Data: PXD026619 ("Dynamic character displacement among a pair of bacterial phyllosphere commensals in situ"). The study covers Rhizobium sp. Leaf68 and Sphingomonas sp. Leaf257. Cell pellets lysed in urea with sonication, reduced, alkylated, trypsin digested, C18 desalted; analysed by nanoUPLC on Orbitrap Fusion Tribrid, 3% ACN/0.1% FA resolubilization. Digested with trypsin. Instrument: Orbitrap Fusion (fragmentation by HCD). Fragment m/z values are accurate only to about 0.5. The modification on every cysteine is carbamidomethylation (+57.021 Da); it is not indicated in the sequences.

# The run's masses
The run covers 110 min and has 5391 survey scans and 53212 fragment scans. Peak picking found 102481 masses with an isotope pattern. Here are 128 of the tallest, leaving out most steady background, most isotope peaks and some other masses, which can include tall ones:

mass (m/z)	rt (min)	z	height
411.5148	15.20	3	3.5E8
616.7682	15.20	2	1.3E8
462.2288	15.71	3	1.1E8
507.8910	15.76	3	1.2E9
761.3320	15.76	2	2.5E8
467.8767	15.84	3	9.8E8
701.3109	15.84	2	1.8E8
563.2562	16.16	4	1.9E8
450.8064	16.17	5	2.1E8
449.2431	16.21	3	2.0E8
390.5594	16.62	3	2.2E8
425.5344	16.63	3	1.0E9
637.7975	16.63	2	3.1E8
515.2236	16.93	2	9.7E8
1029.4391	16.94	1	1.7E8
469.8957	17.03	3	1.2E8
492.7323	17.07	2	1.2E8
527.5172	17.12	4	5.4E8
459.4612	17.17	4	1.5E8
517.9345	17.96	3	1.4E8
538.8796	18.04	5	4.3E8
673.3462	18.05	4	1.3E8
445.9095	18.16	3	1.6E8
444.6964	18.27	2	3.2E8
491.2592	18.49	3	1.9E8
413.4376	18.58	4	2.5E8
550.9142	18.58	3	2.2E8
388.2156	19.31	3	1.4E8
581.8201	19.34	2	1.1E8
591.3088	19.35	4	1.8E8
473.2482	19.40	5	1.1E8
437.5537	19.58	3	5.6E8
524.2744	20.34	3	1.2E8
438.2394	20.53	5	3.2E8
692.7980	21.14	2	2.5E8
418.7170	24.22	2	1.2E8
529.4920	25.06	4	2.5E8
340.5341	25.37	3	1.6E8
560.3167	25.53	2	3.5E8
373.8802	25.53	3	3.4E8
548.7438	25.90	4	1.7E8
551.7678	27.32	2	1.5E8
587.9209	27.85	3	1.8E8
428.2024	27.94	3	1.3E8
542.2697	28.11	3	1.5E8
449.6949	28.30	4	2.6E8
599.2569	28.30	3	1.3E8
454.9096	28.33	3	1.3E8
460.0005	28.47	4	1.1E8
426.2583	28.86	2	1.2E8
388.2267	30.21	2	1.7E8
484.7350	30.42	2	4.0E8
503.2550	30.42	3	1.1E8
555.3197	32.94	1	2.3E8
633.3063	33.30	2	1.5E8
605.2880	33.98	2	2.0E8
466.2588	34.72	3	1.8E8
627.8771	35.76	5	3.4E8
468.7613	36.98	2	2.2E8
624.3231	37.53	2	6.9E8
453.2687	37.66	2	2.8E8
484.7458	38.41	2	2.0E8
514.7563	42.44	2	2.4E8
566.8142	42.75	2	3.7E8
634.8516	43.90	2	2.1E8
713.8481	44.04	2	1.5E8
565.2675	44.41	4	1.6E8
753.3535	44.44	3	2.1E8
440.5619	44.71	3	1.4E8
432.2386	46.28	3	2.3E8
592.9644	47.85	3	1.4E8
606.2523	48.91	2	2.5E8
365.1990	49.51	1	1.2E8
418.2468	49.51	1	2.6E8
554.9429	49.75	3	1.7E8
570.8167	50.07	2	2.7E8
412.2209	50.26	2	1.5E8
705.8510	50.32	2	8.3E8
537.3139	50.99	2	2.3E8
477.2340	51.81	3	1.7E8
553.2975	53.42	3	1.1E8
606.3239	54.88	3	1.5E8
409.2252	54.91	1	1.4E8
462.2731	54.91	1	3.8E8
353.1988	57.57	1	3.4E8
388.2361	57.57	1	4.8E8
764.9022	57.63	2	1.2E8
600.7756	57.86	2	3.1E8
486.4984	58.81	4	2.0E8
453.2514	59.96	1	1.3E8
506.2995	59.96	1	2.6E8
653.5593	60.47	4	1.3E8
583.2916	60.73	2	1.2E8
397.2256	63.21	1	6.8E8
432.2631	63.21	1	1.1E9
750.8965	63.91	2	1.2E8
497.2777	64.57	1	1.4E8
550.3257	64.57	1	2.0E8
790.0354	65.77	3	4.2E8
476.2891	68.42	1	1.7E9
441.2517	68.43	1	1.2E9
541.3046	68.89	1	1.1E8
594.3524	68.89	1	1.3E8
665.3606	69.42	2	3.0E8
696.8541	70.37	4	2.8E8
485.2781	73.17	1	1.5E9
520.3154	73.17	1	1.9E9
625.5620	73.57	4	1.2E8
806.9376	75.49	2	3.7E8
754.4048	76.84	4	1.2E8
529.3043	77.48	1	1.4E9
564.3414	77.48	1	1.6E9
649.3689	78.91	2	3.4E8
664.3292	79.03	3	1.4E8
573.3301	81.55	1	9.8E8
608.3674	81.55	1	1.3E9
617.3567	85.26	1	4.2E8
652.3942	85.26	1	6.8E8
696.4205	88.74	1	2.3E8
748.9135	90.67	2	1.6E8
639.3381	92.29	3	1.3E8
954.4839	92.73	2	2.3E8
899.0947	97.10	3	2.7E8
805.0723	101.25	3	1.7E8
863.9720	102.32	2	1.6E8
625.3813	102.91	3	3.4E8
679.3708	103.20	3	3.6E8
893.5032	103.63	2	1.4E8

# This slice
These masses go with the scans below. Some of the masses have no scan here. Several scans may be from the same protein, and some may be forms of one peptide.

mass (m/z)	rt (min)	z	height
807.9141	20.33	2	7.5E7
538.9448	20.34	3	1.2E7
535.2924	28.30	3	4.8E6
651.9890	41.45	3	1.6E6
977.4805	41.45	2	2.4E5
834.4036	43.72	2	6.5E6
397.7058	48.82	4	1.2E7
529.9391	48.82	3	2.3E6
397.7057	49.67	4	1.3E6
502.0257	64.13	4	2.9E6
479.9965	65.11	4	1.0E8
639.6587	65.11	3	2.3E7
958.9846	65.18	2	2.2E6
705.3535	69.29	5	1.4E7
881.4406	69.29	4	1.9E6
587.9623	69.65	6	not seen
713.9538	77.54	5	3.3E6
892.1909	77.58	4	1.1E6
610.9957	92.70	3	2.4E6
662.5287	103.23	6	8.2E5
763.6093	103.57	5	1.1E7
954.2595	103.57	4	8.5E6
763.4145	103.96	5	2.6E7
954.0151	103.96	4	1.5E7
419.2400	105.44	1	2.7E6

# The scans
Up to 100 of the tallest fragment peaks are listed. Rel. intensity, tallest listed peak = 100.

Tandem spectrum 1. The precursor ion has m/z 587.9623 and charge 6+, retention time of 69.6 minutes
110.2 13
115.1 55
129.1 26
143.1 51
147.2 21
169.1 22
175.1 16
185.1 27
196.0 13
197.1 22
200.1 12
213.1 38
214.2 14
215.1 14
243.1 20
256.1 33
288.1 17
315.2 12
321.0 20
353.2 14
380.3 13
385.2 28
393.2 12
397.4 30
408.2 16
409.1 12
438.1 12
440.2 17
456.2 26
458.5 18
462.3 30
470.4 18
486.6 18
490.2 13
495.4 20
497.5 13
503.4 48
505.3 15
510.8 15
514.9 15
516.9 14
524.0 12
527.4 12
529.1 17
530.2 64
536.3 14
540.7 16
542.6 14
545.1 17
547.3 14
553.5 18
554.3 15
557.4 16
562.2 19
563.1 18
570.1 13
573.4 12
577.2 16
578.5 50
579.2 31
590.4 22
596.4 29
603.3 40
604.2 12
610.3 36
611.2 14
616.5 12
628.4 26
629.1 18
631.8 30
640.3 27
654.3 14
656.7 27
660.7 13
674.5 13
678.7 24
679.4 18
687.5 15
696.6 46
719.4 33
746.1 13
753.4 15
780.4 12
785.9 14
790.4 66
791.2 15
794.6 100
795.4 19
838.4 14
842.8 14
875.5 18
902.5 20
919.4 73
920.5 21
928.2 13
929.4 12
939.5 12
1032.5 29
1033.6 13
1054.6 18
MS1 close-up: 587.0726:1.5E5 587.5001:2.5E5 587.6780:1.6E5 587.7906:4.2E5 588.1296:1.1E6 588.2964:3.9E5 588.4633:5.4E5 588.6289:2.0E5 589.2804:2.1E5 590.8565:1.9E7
Fragment annotation: 110.2: Imm-H, 175.1: y_1, 503.4: y_5, 610.3: b_6-H2O, 611.2: b_6-H2O iso1, 628.4: b_6, 640.3: y_6, 696.6: b_13^2+ or y_12^2+, 753.4: y_7, 939.5: y_8, 1054.6: y_9
Best match: QIVDDGLAAQDQHSKLTDPVEAHDWLHGSLAR, 0.99

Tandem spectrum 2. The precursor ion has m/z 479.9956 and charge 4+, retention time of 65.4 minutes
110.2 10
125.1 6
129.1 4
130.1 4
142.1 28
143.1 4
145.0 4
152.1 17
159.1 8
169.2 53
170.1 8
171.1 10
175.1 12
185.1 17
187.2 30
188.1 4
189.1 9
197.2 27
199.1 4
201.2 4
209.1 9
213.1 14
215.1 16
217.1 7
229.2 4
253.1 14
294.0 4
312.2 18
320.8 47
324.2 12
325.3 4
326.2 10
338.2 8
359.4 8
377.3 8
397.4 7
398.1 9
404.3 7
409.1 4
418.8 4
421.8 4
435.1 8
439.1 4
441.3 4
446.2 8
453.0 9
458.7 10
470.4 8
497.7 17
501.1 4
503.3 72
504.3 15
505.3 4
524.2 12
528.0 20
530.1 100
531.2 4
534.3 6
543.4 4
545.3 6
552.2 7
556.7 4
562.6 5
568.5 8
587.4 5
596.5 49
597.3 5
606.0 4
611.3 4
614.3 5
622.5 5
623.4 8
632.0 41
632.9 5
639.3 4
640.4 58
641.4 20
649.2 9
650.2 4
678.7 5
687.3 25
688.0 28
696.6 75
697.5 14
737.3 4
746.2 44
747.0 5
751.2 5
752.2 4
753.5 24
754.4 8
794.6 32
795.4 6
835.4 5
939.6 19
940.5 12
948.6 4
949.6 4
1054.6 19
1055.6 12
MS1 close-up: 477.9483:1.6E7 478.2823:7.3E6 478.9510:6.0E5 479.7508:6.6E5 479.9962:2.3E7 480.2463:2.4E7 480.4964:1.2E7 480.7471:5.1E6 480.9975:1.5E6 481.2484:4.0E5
Against scan 1, the neutral mass is about 1605.78 Da lighter. Shared peaks include scan 1's y_1, y_5, y_6, y_7, y_8 and y_9.
Fragment annotation: 110.2: Imm-H, 159.1: Imm-W, 175.1: y_1, 187.2: a_2, 197.2: b_2-H2O, 215.1: b_2, 229.2: y_2-NH3, 312.2: b_3-H2O, 320.8: y_6^2+, 359.4: y_3, 377.3: y_7^2+, 398.1: y_10^3+, 446.2: y_4, 470.4: y_8^2+, 497.7: y_13^3+, 503.3: y_5, 504.3: y_5 iso1, 528.0: y_9^2+, 530.1: y_14^3+, 568.5: y_15^3+, 596.5: y_10^2+, 632.0: y_11^2+, 639.3: b_11^2+, 640.4: y_6, 641.4: y_6 iso1, 696.6: y_12^2+, 746.2: y_13^2+, 753.5: y_7, 754.4: y_7 iso1, 794.6: y_14^2+, 939.6: y_8, 940.5: y_8 iso1, 1054.6: y_9, 1055.6: y_9 iso1
Best match: LTDPVEAHDWLHGSLAR, 0.99

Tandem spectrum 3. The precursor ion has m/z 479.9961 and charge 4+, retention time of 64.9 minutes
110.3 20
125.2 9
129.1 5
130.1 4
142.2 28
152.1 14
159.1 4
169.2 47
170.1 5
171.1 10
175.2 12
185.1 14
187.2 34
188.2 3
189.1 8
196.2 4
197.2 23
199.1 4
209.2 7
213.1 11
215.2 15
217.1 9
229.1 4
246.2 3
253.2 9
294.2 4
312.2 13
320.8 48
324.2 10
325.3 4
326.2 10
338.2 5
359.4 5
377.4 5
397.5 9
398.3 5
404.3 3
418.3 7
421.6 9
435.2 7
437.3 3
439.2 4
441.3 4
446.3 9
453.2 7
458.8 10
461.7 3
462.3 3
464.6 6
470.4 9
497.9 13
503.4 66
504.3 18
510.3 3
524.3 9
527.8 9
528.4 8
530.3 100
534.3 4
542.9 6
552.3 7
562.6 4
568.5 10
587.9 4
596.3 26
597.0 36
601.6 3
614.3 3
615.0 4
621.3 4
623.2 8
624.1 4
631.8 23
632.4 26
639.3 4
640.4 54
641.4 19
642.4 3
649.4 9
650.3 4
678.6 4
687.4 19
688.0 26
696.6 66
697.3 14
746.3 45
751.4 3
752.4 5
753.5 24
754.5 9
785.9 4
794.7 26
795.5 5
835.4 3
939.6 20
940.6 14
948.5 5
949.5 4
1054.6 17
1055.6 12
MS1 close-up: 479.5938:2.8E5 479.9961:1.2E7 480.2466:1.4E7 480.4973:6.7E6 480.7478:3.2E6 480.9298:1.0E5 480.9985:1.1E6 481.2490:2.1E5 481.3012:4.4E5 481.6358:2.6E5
The same precursor as scan 2 and at about the same time. Recurring here: scan 2's y_10^2+, y_11^2+, y_12^2+, y_13^2+, y_13^3+, y_14^2+, y_14^3+ and y_15^3+.
Fragment annotation: 110.3: Imm-H, 159.1: Imm-W, 175.2: y_1, 187.2: a_2, 197.2: b_2-H2O, 215.2: b_2, 229.1: y_2-NH3, 246.2: y_2, 312.2: b_3-H2O, 320.8: y_6^2+, 421.6: y_11^3+, 446.3: y_4, 470.4: y_8^2+, 497.9: y_13^3+, 503.4: y_5, 504.3: y_5 iso1, 527.8: y_9^2+, 530.3: y_14^3+, 568.5: y_15^3+, 596.3: y_10^2+, 631.8: y_11^2+, 639.3: b_11^2+, 640.4: y_6, 641.4: y_6 iso1, 687.4: y_12-H2O^2+, 696.6: y_12^2+, 746.3: y_13^2+, 753.5: y_7, 754.5: y_7 iso1, 794.7: y_14^2+, 939.6: y_8, 940.6: y_8 iso1, 1054.6: y_9, 1055.6: y_9 iso1
Best match: LTDPVEAHDWLHGSLAR, 0.99

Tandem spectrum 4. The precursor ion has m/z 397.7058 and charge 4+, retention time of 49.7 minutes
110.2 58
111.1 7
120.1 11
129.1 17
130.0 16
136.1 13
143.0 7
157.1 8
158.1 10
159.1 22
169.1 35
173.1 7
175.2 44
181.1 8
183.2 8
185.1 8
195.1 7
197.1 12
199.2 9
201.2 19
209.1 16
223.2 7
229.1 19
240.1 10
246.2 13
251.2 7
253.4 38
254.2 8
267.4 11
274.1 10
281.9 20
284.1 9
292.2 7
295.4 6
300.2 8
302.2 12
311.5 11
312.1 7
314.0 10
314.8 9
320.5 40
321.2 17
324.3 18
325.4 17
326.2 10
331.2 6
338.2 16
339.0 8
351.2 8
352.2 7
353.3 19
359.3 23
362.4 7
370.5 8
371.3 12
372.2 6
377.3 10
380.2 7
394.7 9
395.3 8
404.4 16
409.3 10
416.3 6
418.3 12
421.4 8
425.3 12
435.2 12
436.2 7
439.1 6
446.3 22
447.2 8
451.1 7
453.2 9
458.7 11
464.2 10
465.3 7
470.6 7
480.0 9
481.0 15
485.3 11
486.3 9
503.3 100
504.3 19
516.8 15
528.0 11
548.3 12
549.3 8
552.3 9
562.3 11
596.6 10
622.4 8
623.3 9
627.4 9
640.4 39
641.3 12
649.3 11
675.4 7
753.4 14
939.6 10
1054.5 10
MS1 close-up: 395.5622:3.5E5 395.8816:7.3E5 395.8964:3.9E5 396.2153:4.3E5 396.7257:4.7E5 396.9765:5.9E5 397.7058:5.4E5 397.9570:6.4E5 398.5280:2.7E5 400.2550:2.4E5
Relative to scan 2, the neutral mass is about 329.16 Da lighter. The peaks in common include that scan's y_6, y_7, y_7^2+, y_8, y_8^2+, y_9, y_9^2+ and y_10^2+.
Fragment annotation: 110.2: Imm-H, 158.1: y_1-NH3, 159.1: Imm-W, 169.1: a_2, 175.2: y_1, 197.1: b_2, 229.1: y_2-NH3, 246.2: y_2, 359.3: y_3, 377.3: y_7^2+, 409.3: b_7-H2O^2+, 418.3: b_7^2+, 446.3: y_4, 447.2: y_4 iso1, 470.6: y_8^2+, 485.3: y_5-H2O, 503.3: y_5, 504.3: y_5 iso1, 528.0: y_9^2+, 596.6: y_10^2+, 622.4: y_6-H2O, 640.4: y_6, 641.3: y_6 iso1, 649.3: b_6, 753.4: y_7, 939.6: y_8, 1054.5: y_9
Best match: PVEAHDWLHGSLAR, 0.99

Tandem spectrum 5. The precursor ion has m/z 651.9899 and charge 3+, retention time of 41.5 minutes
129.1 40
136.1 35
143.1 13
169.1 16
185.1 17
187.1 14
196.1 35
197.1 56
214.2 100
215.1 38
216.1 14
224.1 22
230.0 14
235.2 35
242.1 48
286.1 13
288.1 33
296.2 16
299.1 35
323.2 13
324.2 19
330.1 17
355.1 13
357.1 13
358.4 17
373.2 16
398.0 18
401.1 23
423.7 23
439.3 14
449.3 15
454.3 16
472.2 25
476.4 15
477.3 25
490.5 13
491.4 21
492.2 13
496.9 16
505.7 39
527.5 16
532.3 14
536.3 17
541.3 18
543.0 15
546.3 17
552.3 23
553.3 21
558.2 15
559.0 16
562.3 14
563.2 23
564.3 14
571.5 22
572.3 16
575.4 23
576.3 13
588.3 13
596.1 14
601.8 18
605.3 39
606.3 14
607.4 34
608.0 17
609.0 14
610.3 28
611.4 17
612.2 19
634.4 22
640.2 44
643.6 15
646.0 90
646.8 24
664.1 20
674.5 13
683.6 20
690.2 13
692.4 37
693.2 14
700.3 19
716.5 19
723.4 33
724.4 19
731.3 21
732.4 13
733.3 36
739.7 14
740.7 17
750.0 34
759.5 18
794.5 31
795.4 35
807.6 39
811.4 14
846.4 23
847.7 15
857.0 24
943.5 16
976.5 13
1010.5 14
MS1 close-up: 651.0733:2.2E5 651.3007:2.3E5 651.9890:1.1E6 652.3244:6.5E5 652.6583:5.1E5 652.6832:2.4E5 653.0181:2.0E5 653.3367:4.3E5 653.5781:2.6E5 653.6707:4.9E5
Fragment annotation: 214.2: a_2, 224.1: b_2-H2O, 235.2: y_2, 242.1: b_2, 323.2: b_3-H2O, 476.4: y_4, 536.3: y_9^2+ or b_15^3+, 563.2: y_5, 607.4: y_11^2+, 610.3: b_6-H2O, 646.0: prec-H2O^3+, 664.1: y_12^2+, 692.4: y_13^2+, 700.3: y_6, 723.4: b_7-H2O, 724.4: b_7-H2O iso1, 750.0: y_14^2+, 807.6: y_15^2+, 857.0: y_16^2+, 943.5: y_8
Best match: QIVDDGLAAQDQHSKLTD, 0.99

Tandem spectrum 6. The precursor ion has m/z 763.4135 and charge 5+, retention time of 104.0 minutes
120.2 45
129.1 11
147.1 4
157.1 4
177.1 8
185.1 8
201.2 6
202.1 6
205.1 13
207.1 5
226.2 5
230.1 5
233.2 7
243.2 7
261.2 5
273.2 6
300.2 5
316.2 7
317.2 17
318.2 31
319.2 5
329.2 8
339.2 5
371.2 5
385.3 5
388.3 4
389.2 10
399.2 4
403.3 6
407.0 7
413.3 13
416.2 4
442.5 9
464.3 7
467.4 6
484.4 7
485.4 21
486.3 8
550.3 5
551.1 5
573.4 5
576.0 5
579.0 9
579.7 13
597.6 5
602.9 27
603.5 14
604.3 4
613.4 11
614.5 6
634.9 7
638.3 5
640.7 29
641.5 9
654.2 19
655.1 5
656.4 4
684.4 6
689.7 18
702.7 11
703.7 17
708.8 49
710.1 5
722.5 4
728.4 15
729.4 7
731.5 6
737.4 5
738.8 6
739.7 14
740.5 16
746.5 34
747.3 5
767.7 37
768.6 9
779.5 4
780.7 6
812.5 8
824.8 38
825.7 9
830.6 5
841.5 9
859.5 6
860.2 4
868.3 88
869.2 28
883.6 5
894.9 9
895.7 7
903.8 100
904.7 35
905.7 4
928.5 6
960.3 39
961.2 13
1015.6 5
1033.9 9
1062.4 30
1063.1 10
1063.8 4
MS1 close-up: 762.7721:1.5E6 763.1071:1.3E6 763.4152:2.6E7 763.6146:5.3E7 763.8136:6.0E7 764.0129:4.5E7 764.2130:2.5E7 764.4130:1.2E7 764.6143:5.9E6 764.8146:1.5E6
Fragment annotation: 120.2: Imm-F, 129.1: y_1-H2O, 147.1: y_1, 317.2: y_3, 388.3: y_4, 413.3: b_4, 442.5: y_10^2+, 484.4: b_5, 485.4: y_5, 486.3: y_5 iso1, 602.9: y_20^3+, 613.4: y_6 or b_6, 640.7: y_21^3+, 654.2: y_14^2+, 684.4: y_7, 689.7: y_22^3+, 703.7: y_15^2+, 708.8: y_23^3+, 728.4: b_7, 729.4: b_7 iso1, 746.5: y_24^3+, 767.7: y_17^2+, 812.5: y_9, 824.8: y_18^2+, 841.5: b_8, 868.3: y_19^2+, 883.6: y_10, 903.8: y_20^2+, 928.5: b_9, 960.3: y_21^2+, 1015.6: b_10, 1033.9: y_22^2+, 1062.4: y_23^2+
Best match: NKGIAEDLSSFSNDVLGFLASNGAVRPAVAGAAKPAAVK, 0.99

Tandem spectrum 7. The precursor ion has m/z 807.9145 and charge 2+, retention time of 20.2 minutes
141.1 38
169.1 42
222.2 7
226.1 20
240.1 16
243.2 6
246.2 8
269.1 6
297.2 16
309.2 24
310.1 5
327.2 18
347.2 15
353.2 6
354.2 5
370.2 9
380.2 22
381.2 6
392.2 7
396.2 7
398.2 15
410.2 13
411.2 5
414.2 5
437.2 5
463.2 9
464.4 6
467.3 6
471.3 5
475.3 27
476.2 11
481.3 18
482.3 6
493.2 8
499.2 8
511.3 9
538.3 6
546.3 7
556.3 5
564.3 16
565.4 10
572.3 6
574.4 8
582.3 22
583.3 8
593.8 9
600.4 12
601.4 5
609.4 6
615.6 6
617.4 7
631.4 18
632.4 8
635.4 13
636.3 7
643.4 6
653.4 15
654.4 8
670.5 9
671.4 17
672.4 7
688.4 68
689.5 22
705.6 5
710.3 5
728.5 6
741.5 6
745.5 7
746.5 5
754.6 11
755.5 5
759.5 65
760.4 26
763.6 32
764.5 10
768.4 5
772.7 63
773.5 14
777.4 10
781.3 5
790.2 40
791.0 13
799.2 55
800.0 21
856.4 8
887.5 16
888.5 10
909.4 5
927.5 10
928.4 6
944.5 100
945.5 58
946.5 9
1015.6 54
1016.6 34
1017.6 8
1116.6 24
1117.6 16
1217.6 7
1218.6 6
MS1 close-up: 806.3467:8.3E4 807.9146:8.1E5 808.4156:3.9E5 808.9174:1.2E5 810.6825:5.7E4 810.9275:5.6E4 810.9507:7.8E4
Fragment annotation: 141.1: a_2, 169.1: b_2, 222.2: b_3-H2O, 240.1: b_3, 246.2: y_2, 269.1: a_4, 297.2: b_4, 347.2: y_3, 370.2: a_5, 380.2: b_5-H2O, 398.2: b_5, 471.3: a_6, 475.3: y_4, 476.2: y_4 iso1, 481.3: b_6-H2O, 499.2: b_6, 556.3: y_5-H2O, 572.3: a_7, 574.4: y_5, 582.3: b_7-H2O, 583.3: b_7-H2O iso1, 600.4: b_7, 601.4: b_7 iso1, 609.4: y_13^2+, 631.4: y_6, 632.4: y_6 iso1, 643.4: a_8, 653.4: b_8-H2O, 654.4: b_8-H2O iso1, 671.4: b_8, 672.4: b_8 iso1, 688.4: y_7, 689.5: y_7 iso1, 710.3: b_9-H2O, 728.5: b_9, 759.5: y_8, 760.4: y_8 iso1, 763.6: b_17^2+ or y_17-H2O^2+, 772.7: y_17^2+, 799.2: prec-H2O^2+, 856.4: b_10, 887.5: y_9, 888.5: y_9 iso1, 909.4: b_11-H2O, 927.5: b_11 or y_10-NH3, 944.5: y_10, 945.5: y_10 iso1, 1015.6: y_11, 1016.6: y_11 iso1, 1116.6: y_12, 1117.6: y_12 iso1, 1217.6: y_13, 1218.6: y_13 iso1
Best match: APAGTTTAGQAGGVQTRA, 0.99

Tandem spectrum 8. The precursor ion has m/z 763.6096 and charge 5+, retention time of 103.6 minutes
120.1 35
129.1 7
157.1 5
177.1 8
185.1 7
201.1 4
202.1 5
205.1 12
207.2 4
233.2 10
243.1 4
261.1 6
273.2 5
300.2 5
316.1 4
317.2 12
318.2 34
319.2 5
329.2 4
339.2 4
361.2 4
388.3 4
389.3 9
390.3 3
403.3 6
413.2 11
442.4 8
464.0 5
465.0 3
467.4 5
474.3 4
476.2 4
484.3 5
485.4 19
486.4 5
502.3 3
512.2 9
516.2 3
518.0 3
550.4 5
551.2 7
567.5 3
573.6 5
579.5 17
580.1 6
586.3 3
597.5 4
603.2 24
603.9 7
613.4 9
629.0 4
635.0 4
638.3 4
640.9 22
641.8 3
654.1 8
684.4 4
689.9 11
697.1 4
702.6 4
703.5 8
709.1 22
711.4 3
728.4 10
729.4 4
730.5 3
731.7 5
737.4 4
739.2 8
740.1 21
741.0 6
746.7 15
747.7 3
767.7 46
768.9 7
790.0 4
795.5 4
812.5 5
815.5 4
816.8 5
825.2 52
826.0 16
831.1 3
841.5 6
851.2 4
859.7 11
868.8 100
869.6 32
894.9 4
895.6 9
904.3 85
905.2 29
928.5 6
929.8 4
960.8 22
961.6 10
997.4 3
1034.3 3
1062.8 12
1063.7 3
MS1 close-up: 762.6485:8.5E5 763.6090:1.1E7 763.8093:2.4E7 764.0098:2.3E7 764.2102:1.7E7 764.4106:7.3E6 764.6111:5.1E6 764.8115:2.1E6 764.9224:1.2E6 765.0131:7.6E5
Relative to scan 6, this peptide measures about 0.98 Da heavier. The peaks in common include that scan's y_20^2+, y_20^3+, y_21^2+, y_21^3+, y_22^3+, y_23^2+, y_23^3+ and y_24^3+.
Fragment annotation: 120.1: Imm-F, 317.2: y_3, 388.3: y_4, 413.2: b_4, 442.4: y_10^2+, 484.3: b_5, 485.4: y_5, 486.4: y_5 iso1, 579.5: y_19^3+, 603.2: y_20^3+, 613.4: y_6 or b_6, 640.9: y_21^3+, 654.1: y_14^2+, 684.4: y_7, 689.9: y_22^3+, 703.5: y_15^2+, 709.1: y_23^3+, 728.4: b_7, 729.4: b_7 iso1, 740.1: b_14^2+, 746.7: y_24^3+, 767.7: y_17^2+, 812.5: y_9, 825.2: y_18^2+, 841.5: b_8, 859.7: y_19-H2O^2+, 868.8: y_19^2+, 904.3: y_20^2+, 928.5: b_9, 960.8: y_21^2+, 1062.8: y_23^2+
Best match: NKGIAEDLSSFSNDVLGFLASN(deam)GAVRPAVAGAAKPAAVK, 0.90

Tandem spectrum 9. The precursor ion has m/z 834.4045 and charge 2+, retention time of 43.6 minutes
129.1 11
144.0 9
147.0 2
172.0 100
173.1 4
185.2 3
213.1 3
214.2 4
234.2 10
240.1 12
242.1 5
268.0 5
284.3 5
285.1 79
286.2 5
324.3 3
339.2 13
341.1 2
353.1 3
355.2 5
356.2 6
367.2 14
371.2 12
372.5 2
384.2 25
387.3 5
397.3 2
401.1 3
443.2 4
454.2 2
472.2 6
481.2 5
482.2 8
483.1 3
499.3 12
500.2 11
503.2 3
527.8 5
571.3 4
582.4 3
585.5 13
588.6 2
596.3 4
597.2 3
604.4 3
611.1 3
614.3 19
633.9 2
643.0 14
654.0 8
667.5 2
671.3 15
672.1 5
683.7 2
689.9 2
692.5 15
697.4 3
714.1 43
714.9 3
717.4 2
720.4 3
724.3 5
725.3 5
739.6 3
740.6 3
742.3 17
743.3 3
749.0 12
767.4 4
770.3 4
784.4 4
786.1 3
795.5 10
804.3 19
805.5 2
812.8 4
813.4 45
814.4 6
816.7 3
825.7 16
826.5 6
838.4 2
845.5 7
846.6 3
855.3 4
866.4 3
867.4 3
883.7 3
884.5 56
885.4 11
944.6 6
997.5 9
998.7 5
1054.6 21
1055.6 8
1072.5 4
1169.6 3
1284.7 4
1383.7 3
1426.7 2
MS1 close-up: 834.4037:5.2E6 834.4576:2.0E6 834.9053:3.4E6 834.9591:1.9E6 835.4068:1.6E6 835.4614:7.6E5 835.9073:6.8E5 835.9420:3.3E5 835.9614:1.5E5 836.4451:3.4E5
Fragment annotation: 129.1: y_1-H2O, 144.0: a_1, 172.0: b_1, 234.2: y_2, 285.1: b_2, 356.2: a_3, 367.2: b_3-NH3, 371.2: y_3, 384.2: b_3, 482.2: b_4-NH3 or y_4-NH3, 499.3: y_4 or b_4, 585.5: y_11^2+, 614.3: y_5 or b_5, 643.0: y_12^2+, 671.3: b_6, 672.1: b_6 iso1, 692.5: y_13^2+, 724.3: y_6-H2O, 742.3: y_6, 743.3: y_6 iso1, 749.0: y_14^2+, 767.4: b_7-NH3, 784.4: b_7, 795.5: y_7-H2O, 813.4: y_7, 814.4: y_7 iso1, 825.7: prec-H2O^2+, 838.4: b_8-NH3, 866.4: y_8-H2O, 867.4: y_8-NH3, 884.5: y_8, 885.4: y_8 iso1, 997.5: y_9, 998.7: y_9 iso1, 1054.6: y_10 or b_10, 1284.7: y_12, 1383.7: y_13
Best match: (carb)-QIVDDGLAAQDQHSK, 0.90

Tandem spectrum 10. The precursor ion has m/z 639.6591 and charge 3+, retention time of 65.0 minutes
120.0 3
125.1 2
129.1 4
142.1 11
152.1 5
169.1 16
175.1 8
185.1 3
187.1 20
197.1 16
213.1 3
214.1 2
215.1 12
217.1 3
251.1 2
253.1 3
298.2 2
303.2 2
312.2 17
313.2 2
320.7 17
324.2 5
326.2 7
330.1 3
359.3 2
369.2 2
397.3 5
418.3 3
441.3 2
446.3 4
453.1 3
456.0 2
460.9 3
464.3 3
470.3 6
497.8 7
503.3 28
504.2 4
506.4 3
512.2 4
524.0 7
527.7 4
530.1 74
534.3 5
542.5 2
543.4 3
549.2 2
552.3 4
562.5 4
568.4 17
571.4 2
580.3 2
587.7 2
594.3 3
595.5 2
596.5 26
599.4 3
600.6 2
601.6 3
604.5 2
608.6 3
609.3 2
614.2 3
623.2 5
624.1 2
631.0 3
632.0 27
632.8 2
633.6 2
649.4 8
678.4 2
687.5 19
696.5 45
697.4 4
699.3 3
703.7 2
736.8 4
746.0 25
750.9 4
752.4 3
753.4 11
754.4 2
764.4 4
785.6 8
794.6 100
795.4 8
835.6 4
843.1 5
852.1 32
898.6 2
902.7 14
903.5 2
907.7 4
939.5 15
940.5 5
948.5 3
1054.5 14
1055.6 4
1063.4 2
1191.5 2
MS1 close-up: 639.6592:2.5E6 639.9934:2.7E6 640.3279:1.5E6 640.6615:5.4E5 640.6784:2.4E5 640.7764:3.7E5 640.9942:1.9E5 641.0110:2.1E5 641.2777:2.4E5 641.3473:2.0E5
The same neutral mass as scan 3, in a different charge state and at about the same time. Recurring here: that scan's y_9, y_10^2+, y_11^2+, y_12^2+, y_13^2+, y_14^2+, y_14^3+ and y_15^3+.
Fragment annotation: 175.1: y_1, 187.1: a_2, 197.1: b_2-H2O, 215.1: b_2, 312.2: b_3-H2O, 320.7: y_6^2+, 330.1: b_3, 359.3: y_3, 446.3: y_4, 470.3: y_8^2+, 503.3: y_5, 504.2: y_5 iso1, 530.1: y_14^3+, 568.4: y_15^3+, 596.5: y_10^2+, 632.0: y_11^2+, 687.5: y_12-H2O^2+, 696.5: y_12^2+, 746.0: y_13^2+, 753.4: y_7, 754.4: y_7 iso1, 785.6: y_14-H2O^2+, 794.6: y_14^2+, 852.1: y_15^2+, 902.7: y_16^2+, 939.5: y_8, 940.5: y_8 iso1, 1054.5: y_9, 1055.6: y_9 iso1, 1191.5: y_10
Best match: LTDPVEAHDWLHGSLAR, 0.99

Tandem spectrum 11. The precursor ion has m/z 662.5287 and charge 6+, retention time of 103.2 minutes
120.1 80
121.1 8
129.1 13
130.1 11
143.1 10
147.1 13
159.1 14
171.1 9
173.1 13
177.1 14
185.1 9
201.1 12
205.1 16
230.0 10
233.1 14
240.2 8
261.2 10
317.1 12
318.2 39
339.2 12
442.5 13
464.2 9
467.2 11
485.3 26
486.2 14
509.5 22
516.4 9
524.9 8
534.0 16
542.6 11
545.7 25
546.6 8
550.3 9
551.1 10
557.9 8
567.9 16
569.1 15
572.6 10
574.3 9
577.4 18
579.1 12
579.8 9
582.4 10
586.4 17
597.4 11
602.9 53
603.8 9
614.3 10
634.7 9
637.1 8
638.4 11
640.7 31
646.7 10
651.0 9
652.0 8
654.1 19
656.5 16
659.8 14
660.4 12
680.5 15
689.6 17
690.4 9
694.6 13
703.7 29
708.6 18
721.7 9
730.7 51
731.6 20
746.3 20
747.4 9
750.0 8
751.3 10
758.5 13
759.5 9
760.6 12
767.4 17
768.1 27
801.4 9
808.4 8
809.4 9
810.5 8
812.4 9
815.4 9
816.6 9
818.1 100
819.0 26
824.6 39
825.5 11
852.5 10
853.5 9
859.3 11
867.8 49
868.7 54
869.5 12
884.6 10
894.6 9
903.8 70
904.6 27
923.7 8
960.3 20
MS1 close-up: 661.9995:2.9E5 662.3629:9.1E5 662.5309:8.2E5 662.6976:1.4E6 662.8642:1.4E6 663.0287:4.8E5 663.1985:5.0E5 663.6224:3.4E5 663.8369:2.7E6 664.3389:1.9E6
Fragment annotation: 120.1: Imm-F, 129.1: a_1 or y_1-H2O, 147.1: y_1, 317.1: y_3, 485.3: y_5, 602.9: y_20^3+, 640.7: y_21^3+, 760.6: b_14^2+, 812.4: y_9, 818.1: b_15^2+, 824.6: y_18^2+, 867.8: b_16^2+ or y_19^2+, 884.6: b_8 or y_28^3+, 903.8: y_20^2+, 960.3: y_21^2+
Best match: RNKGIAEDLSSFSNDVLGFLASNGAVRPAVAGAAKPAAVK at M+1, 0.90; else RNKGIAEDLSSFSNDVLGFLASN(deam)GAVRPAVAGAAKPAAVK, 0.05
Deamidation and a 13C precursor both add about 1 Da.

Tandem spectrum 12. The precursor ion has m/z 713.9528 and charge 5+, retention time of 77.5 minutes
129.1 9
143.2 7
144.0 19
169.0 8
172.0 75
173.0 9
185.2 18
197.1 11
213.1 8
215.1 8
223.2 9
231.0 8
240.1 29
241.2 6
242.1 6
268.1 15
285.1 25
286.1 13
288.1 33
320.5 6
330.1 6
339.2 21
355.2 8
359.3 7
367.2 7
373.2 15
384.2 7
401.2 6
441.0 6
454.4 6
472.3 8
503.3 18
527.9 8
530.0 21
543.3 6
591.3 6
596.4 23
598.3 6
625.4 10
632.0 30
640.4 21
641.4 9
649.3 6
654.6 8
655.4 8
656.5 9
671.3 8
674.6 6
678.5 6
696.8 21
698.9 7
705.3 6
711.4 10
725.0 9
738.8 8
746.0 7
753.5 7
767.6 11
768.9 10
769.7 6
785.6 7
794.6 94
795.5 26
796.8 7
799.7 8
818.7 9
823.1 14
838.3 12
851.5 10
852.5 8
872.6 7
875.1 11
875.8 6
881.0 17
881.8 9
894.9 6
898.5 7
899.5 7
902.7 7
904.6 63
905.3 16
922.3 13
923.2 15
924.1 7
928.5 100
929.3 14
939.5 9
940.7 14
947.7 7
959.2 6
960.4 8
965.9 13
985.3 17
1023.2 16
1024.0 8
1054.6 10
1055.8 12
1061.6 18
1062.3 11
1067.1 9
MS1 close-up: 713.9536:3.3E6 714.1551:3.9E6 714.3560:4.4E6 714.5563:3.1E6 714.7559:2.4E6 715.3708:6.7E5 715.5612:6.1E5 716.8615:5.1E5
Compared with scan 1, this peptide measures about 43.00 Da heavier. Shared peaks include scan 1's y_5, y_6, y_7 and y_8. Shifted by that mass: scan 1's b_6 to 671.3.
Fragment annotation: 144.0: a_1, 172.0: b_1, 268.1: b_2-NH3, 285.1: b_2, 359.3: y_3, 367.2: b_3-NH3, 384.2: b_3, 503.3: y_5, 632.0: y_11^2+, 640.4: y_6, 641.4: y_6 iso1, 671.3: b_6, 746.0: y_13^2+, 753.5: y_7, 794.6: y_14^2+, 881.0: y_23^3+, 902.7: y_16^2+, 904.6: y_24^3+, 928.5: y_25^3+, 939.5: y_8, 959.2: y_17^2+, 1023.2: y_18^2+, 1054.6: y_9 or b_10
Best match: (carb)-QIVDDGLAAQDQHSKLTDPVEAHDWLHGSLAR, 0.85

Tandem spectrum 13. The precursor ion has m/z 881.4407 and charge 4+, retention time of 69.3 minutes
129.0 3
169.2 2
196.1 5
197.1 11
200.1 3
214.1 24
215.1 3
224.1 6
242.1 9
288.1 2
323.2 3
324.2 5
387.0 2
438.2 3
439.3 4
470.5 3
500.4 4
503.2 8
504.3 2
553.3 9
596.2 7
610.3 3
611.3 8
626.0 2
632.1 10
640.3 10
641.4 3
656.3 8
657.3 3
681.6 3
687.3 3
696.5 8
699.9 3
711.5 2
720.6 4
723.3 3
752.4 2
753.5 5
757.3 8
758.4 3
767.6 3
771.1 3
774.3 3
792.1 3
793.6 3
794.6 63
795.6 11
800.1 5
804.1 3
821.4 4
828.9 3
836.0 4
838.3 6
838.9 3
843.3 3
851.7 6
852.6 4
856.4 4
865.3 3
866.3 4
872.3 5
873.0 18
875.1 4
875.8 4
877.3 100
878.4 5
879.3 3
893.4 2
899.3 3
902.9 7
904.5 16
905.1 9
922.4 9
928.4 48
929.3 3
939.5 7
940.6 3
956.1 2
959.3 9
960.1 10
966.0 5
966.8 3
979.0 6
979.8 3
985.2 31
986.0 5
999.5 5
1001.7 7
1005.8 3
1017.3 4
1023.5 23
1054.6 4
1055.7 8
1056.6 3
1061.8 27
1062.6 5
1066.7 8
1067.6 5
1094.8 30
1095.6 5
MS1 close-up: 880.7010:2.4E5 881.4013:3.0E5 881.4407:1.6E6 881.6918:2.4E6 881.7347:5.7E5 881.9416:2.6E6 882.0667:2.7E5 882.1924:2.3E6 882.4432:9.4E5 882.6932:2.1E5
The same neutral mass as scan 1, at another charge and at about the same time. Shared peaks include scan 1's y_5, y_6, y_7, y_8 and y_9.
Fragment annotation: 214.1: a_2, 242.1: b_2, 503.2: y_5, 504.3: y_5 iso1, 553.3: b_5-H2O, 611.3: b_6-NH3, 632.1: y_11^2+, 640.3: y_6, 641.4: y_6 iso1, 696.5: b_13^2+ or y_12^2+, 753.5: y_7, 794.6: y_14^2+, 877.3: prec-H2O^4+, 904.5: y_24^3+, 922.4: y_8-NH3 or y_25-H2O^3+, 928.4: y_25^3+, 939.5: y_8, 940.6: y_8 iso1, 959.3: y_17^2+ or b_18-H2O^2+, 985.2: y_27^3+, 1023.5: y_18^2+ or y_28^3+, 1054.6: y_9, 1061.8: y_29^3+, 1094.8: y_30^3+
Best match: QIVDDGLAAQDQHSKLTDPVEAHDWLHGSLAR, 0.99

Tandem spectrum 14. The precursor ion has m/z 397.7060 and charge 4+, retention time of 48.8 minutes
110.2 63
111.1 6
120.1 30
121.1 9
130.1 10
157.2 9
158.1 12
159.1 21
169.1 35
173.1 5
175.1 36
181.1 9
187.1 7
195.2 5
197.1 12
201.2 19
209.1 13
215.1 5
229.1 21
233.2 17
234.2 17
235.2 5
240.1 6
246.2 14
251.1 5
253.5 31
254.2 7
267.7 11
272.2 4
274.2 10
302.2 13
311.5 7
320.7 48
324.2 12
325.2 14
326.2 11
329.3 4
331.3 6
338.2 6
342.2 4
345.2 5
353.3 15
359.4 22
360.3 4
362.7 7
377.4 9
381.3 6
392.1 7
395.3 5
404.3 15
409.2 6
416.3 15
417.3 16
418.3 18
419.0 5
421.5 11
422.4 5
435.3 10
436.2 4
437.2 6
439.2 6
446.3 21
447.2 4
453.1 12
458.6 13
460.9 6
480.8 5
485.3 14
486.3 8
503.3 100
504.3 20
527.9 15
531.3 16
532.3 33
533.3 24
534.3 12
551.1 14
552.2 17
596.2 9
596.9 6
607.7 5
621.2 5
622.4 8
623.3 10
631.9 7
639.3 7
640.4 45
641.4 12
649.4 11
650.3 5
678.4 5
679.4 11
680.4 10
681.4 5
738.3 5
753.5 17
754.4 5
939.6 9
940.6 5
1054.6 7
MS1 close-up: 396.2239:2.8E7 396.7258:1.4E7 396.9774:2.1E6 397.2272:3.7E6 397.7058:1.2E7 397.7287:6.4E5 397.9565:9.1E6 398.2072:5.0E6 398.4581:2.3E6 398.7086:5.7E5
Same precursor as scan 4. Recurring here: that scan's y_5, y_6, y_7, y_7^2+, y_8, y_9, y_9^2+ and y_10^2+.
Fragment annotation: 110.2: Imm-H, 157.2: y_1-H2O, 158.1: y_1-NH3, 159.1: Imm-W, 169.1: a_2, 175.1: y_1, 197.1: b_2, 229.1: y_2-NH3, 246.2: y_2, 267.7: b_5^2+, 320.7: y_6^2+, 325.2: b_6^2+, 342.2: y_3-NH3, 359.4: y_3, 360.3: y_3 iso1, 377.4: y_7^2+, 418.3: b_7^2+, 446.3: y_4, 447.2: y_4 iso1, 485.3: y_5-H2O, 503.3: y_5, 504.3: y_5 iso1, 527.9: y_9^2+, 596.2: y_10^2+, 622.4: y_6-H2O, 631.9: y_11^2+, 640.4: y_6, 641.4: y_6 iso1, 649.4: b_6, 650.3: b_6 iso1, 753.5: y_7, 754.4: y_7 iso1, 939.6: y_8, 940.6: y_8 iso1, 1054.6: y_9
Best match: PVEAHDWLHGSLAR, 0.99

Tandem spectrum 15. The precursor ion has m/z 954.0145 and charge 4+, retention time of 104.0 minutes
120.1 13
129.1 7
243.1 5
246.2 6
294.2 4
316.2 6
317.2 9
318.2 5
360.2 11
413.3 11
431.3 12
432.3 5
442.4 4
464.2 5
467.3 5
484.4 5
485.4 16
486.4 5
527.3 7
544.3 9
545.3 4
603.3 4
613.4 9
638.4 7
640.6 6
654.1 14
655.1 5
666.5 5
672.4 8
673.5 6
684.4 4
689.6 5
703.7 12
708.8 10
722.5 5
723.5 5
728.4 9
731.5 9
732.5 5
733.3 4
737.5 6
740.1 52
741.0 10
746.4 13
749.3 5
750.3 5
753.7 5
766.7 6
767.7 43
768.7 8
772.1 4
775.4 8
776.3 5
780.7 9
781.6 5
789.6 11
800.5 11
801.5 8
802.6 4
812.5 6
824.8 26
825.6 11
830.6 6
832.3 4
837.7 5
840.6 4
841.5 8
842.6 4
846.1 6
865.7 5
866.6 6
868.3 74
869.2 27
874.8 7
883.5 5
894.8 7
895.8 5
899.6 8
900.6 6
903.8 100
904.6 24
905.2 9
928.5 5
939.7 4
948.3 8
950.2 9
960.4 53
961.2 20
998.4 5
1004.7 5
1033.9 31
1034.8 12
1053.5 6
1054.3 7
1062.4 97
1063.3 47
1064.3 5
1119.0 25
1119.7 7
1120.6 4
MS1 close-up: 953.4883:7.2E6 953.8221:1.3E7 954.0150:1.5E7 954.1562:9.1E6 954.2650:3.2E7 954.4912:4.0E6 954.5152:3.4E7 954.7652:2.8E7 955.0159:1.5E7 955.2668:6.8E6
Same neutral mass as scan 6, in a different charge state and at about the same time. Shared peaks include scan 6's y_18^2+, y_19^2+, y_20^2+, y_21^2+, y_22^2+, y_23^2+, y_23^3+ and y_24^3+.
Fragment annotation: 120.1: Imm-F, 246.2: y_2, 317.2: y_3, 413.3: b_4, 484.4: b_5, 485.4: y_5, 486.4: y_5 iso1, 613.4: y_6 or b_6, 654.1: y_14^2+, 666.5: y_7-H2O, 684.4: y_7, 703.7: y_15^2+, 708.8: y_23^3+, 728.4: b_7, 737.5: y_8-H2O, 740.1: b_14^2+, 746.4: y_24^3+, 767.7: y_17^2+, 789.6: b_15^2+, 812.5: y_9, 824.8: y_18^2+, 841.5: b_8, 842.6: b_8 iso1, 868.3: y_19^2+, 883.5: y_10, 903.8: y_20^2+, 928.5: b_9, 960.4: y_21^2+, 1004.7: b_19^2+, 1033.9: y_22^2+, 1062.4: y_23^2+, 1119.0: y_24^2+
Best match: NKGIAEDLSSFSNDVLGFLASNGAVRPAVAGAAKPAAVK, 0.99

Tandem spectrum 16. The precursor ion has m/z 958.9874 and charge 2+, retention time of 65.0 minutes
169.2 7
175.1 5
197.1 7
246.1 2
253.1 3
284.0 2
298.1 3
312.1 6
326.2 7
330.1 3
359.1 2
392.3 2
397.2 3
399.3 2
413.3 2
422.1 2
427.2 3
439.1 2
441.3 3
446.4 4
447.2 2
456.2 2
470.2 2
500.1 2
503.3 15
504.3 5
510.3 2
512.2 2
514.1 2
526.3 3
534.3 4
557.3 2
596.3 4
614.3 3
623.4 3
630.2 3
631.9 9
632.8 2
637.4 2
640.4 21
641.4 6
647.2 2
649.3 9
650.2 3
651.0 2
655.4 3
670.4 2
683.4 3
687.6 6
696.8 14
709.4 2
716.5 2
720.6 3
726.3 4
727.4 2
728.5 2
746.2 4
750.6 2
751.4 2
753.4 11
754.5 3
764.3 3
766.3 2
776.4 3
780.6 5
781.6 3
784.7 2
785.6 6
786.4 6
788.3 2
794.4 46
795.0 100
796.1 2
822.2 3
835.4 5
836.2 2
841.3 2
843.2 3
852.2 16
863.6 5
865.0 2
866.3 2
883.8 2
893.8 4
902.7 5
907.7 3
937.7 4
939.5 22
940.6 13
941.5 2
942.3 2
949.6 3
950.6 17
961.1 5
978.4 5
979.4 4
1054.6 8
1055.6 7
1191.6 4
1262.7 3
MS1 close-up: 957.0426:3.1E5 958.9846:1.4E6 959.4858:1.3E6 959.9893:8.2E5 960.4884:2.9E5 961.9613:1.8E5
Same neutral mass as scan 10, in a different charge state and at about the same time. The peaks in common include scan 10's y_8, y_9, y_10, y_10^2+, y_11^2+, y_12^2+, y_14^2+ and y_15^2+.
Fragment annotation: 175.1: y_1, 197.1: b_2-H2O, 246.1: y_2, 312.1: b_3-H2O, 330.1: b_3, 399.3: a_4, 427.2: b_4, 446.4: y_4, 503.3: y_5, 504.3: y_5 iso1, 526.3: b_5, 596.3: y_10^2+, 631.9: y_11^2+, 637.4: b_6-H2O, 640.4: y_6, 641.4: y_6 iso1, 655.4: b_6, 696.8: y_12^2+, 726.3: b_7, 727.4: b_7 iso1, 753.4: y_7, 754.5: y_7 iso1, 794.4: y_14^2+, 852.2: y_15^2+, 939.5: y_8, 940.6: y_8 iso1, 978.4: b_9, 979.4: b_9 iso1, 1054.6: y_9, 1191.6: y_10
Best match: LTDPVEAHDWLHGSLAR, 0.99

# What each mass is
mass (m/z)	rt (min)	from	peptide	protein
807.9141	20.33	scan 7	APAGTTTAGQAGGVQTRA	Biopolymer transport protein ExbB (A0ABU5LQ24)
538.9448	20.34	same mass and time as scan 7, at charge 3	APAGTTTAGQAGGVQTRA	Biopolymer transport protein ExbB (A0ABU5LQ24)
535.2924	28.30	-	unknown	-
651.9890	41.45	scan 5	QIVDDGLAAQDQHSKLTD	Biopolymer transport protein ExbB (A0ABU5LQ24)
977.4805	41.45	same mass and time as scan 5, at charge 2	QIVDDGLAAQDQHSKLTD	Biopolymer transport protein ExbB (A0ABU5LQ24)
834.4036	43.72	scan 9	(carb)-QIVDDGLAAQDQHSK	Biopolymer transport protein ExbB (A0ABU5LQ24)
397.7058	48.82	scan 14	PVEAHDWLHGSLAR	Biopolymer transport protein ExbB (A0ABU5LQ24)
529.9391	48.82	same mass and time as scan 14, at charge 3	PVEAHDWLHGSLAR	Biopolymer transport protein ExbB (A0ABU5LQ24)
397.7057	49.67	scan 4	PVEAHDWLHGSLAR	Biopolymer transport protein ExbB (A0ABU5LQ24)
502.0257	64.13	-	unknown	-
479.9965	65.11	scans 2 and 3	LTDPVEAHDWLHGSLAR	Biopolymer transport protein ExbB (A0ABU5LQ24)
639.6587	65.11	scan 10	LTDPVEAHDWLHGSLAR	Biopolymer transport protein ExbB (A0ABU5LQ24)
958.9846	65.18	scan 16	LTDPVEAHDWLHGSLAR	Biopolymer transport protein ExbB (A0ABU5LQ24)
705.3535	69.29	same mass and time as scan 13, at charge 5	QIVDDGLAAQDQHSKLTDPVEAHDWLHGSLAR	Biopolymer transport protein ExbB (A0ABU5LQ24)
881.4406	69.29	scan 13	QIVDDGLAAQDQHSKLTDPVEAHDWLHGSLAR	Biopolymer transport protein ExbB (A0ABU5LQ24)
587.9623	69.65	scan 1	QIVDDGLAAQDQHSKLTDPVEAHDWLHGSLAR	Biopolymer transport protein ExbB (A0ABU5LQ24)
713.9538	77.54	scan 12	(carb)-QIVDDGLAAQDQHSKLTDPVEAHDWLHGSLAR	Biopolymer transport protein ExbB (A0ABU5LQ24)
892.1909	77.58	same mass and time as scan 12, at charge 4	(carb)-QIVDDGLAAQDQHSKLTDPVEAHDWLHGSLAR	Biopolymer transport protein ExbB (A0ABU5LQ24)
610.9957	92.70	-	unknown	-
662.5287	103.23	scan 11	RNKGIAEDLSSFSNDVLGFLASNGAVRPAVAGAAKPAAVK at M+1	Biopolymer transport protein ExbB (A0ABU5LQ24)
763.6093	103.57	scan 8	NKGIAEDLSSFSNDVLGFLASN(deam)GAVRPAVAGAAKPAAVK	Biopolymer transport protein ExbB (A0ABU5LQ24)
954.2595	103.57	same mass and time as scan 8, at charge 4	NKGIAEDLSSFSNDVLGFLASN(deam)GAVRPAVAGAAKPAAVK	Biopolymer transport protein ExbB (A0ABU5LQ24)
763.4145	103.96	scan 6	NKGIAEDLSSFSNDVLGFLASNGAVRPAVAGAAKPAAVK	Biopolymer transport protein ExbB (A0ABU5LQ24)
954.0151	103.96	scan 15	NKGIAEDLSSFSNDVLGFLASNGAVRPAVAGAAKPAAVK	Biopolymer transport protein ExbB (A0ABU5LQ24)
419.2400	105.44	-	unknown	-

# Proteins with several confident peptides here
- Scans 1, 2, 3, 4, 5, 6, 7, 8, 9, 10, 11, 12, 13, 14, 15 and 16: 8 peptides of Biopolymer transport protein ExbB (N4G62_08375, A0ABU5LQ24, Sphingomonas sanguinis). These scans cover residues 92-123 and 207-264 of its 264 residues.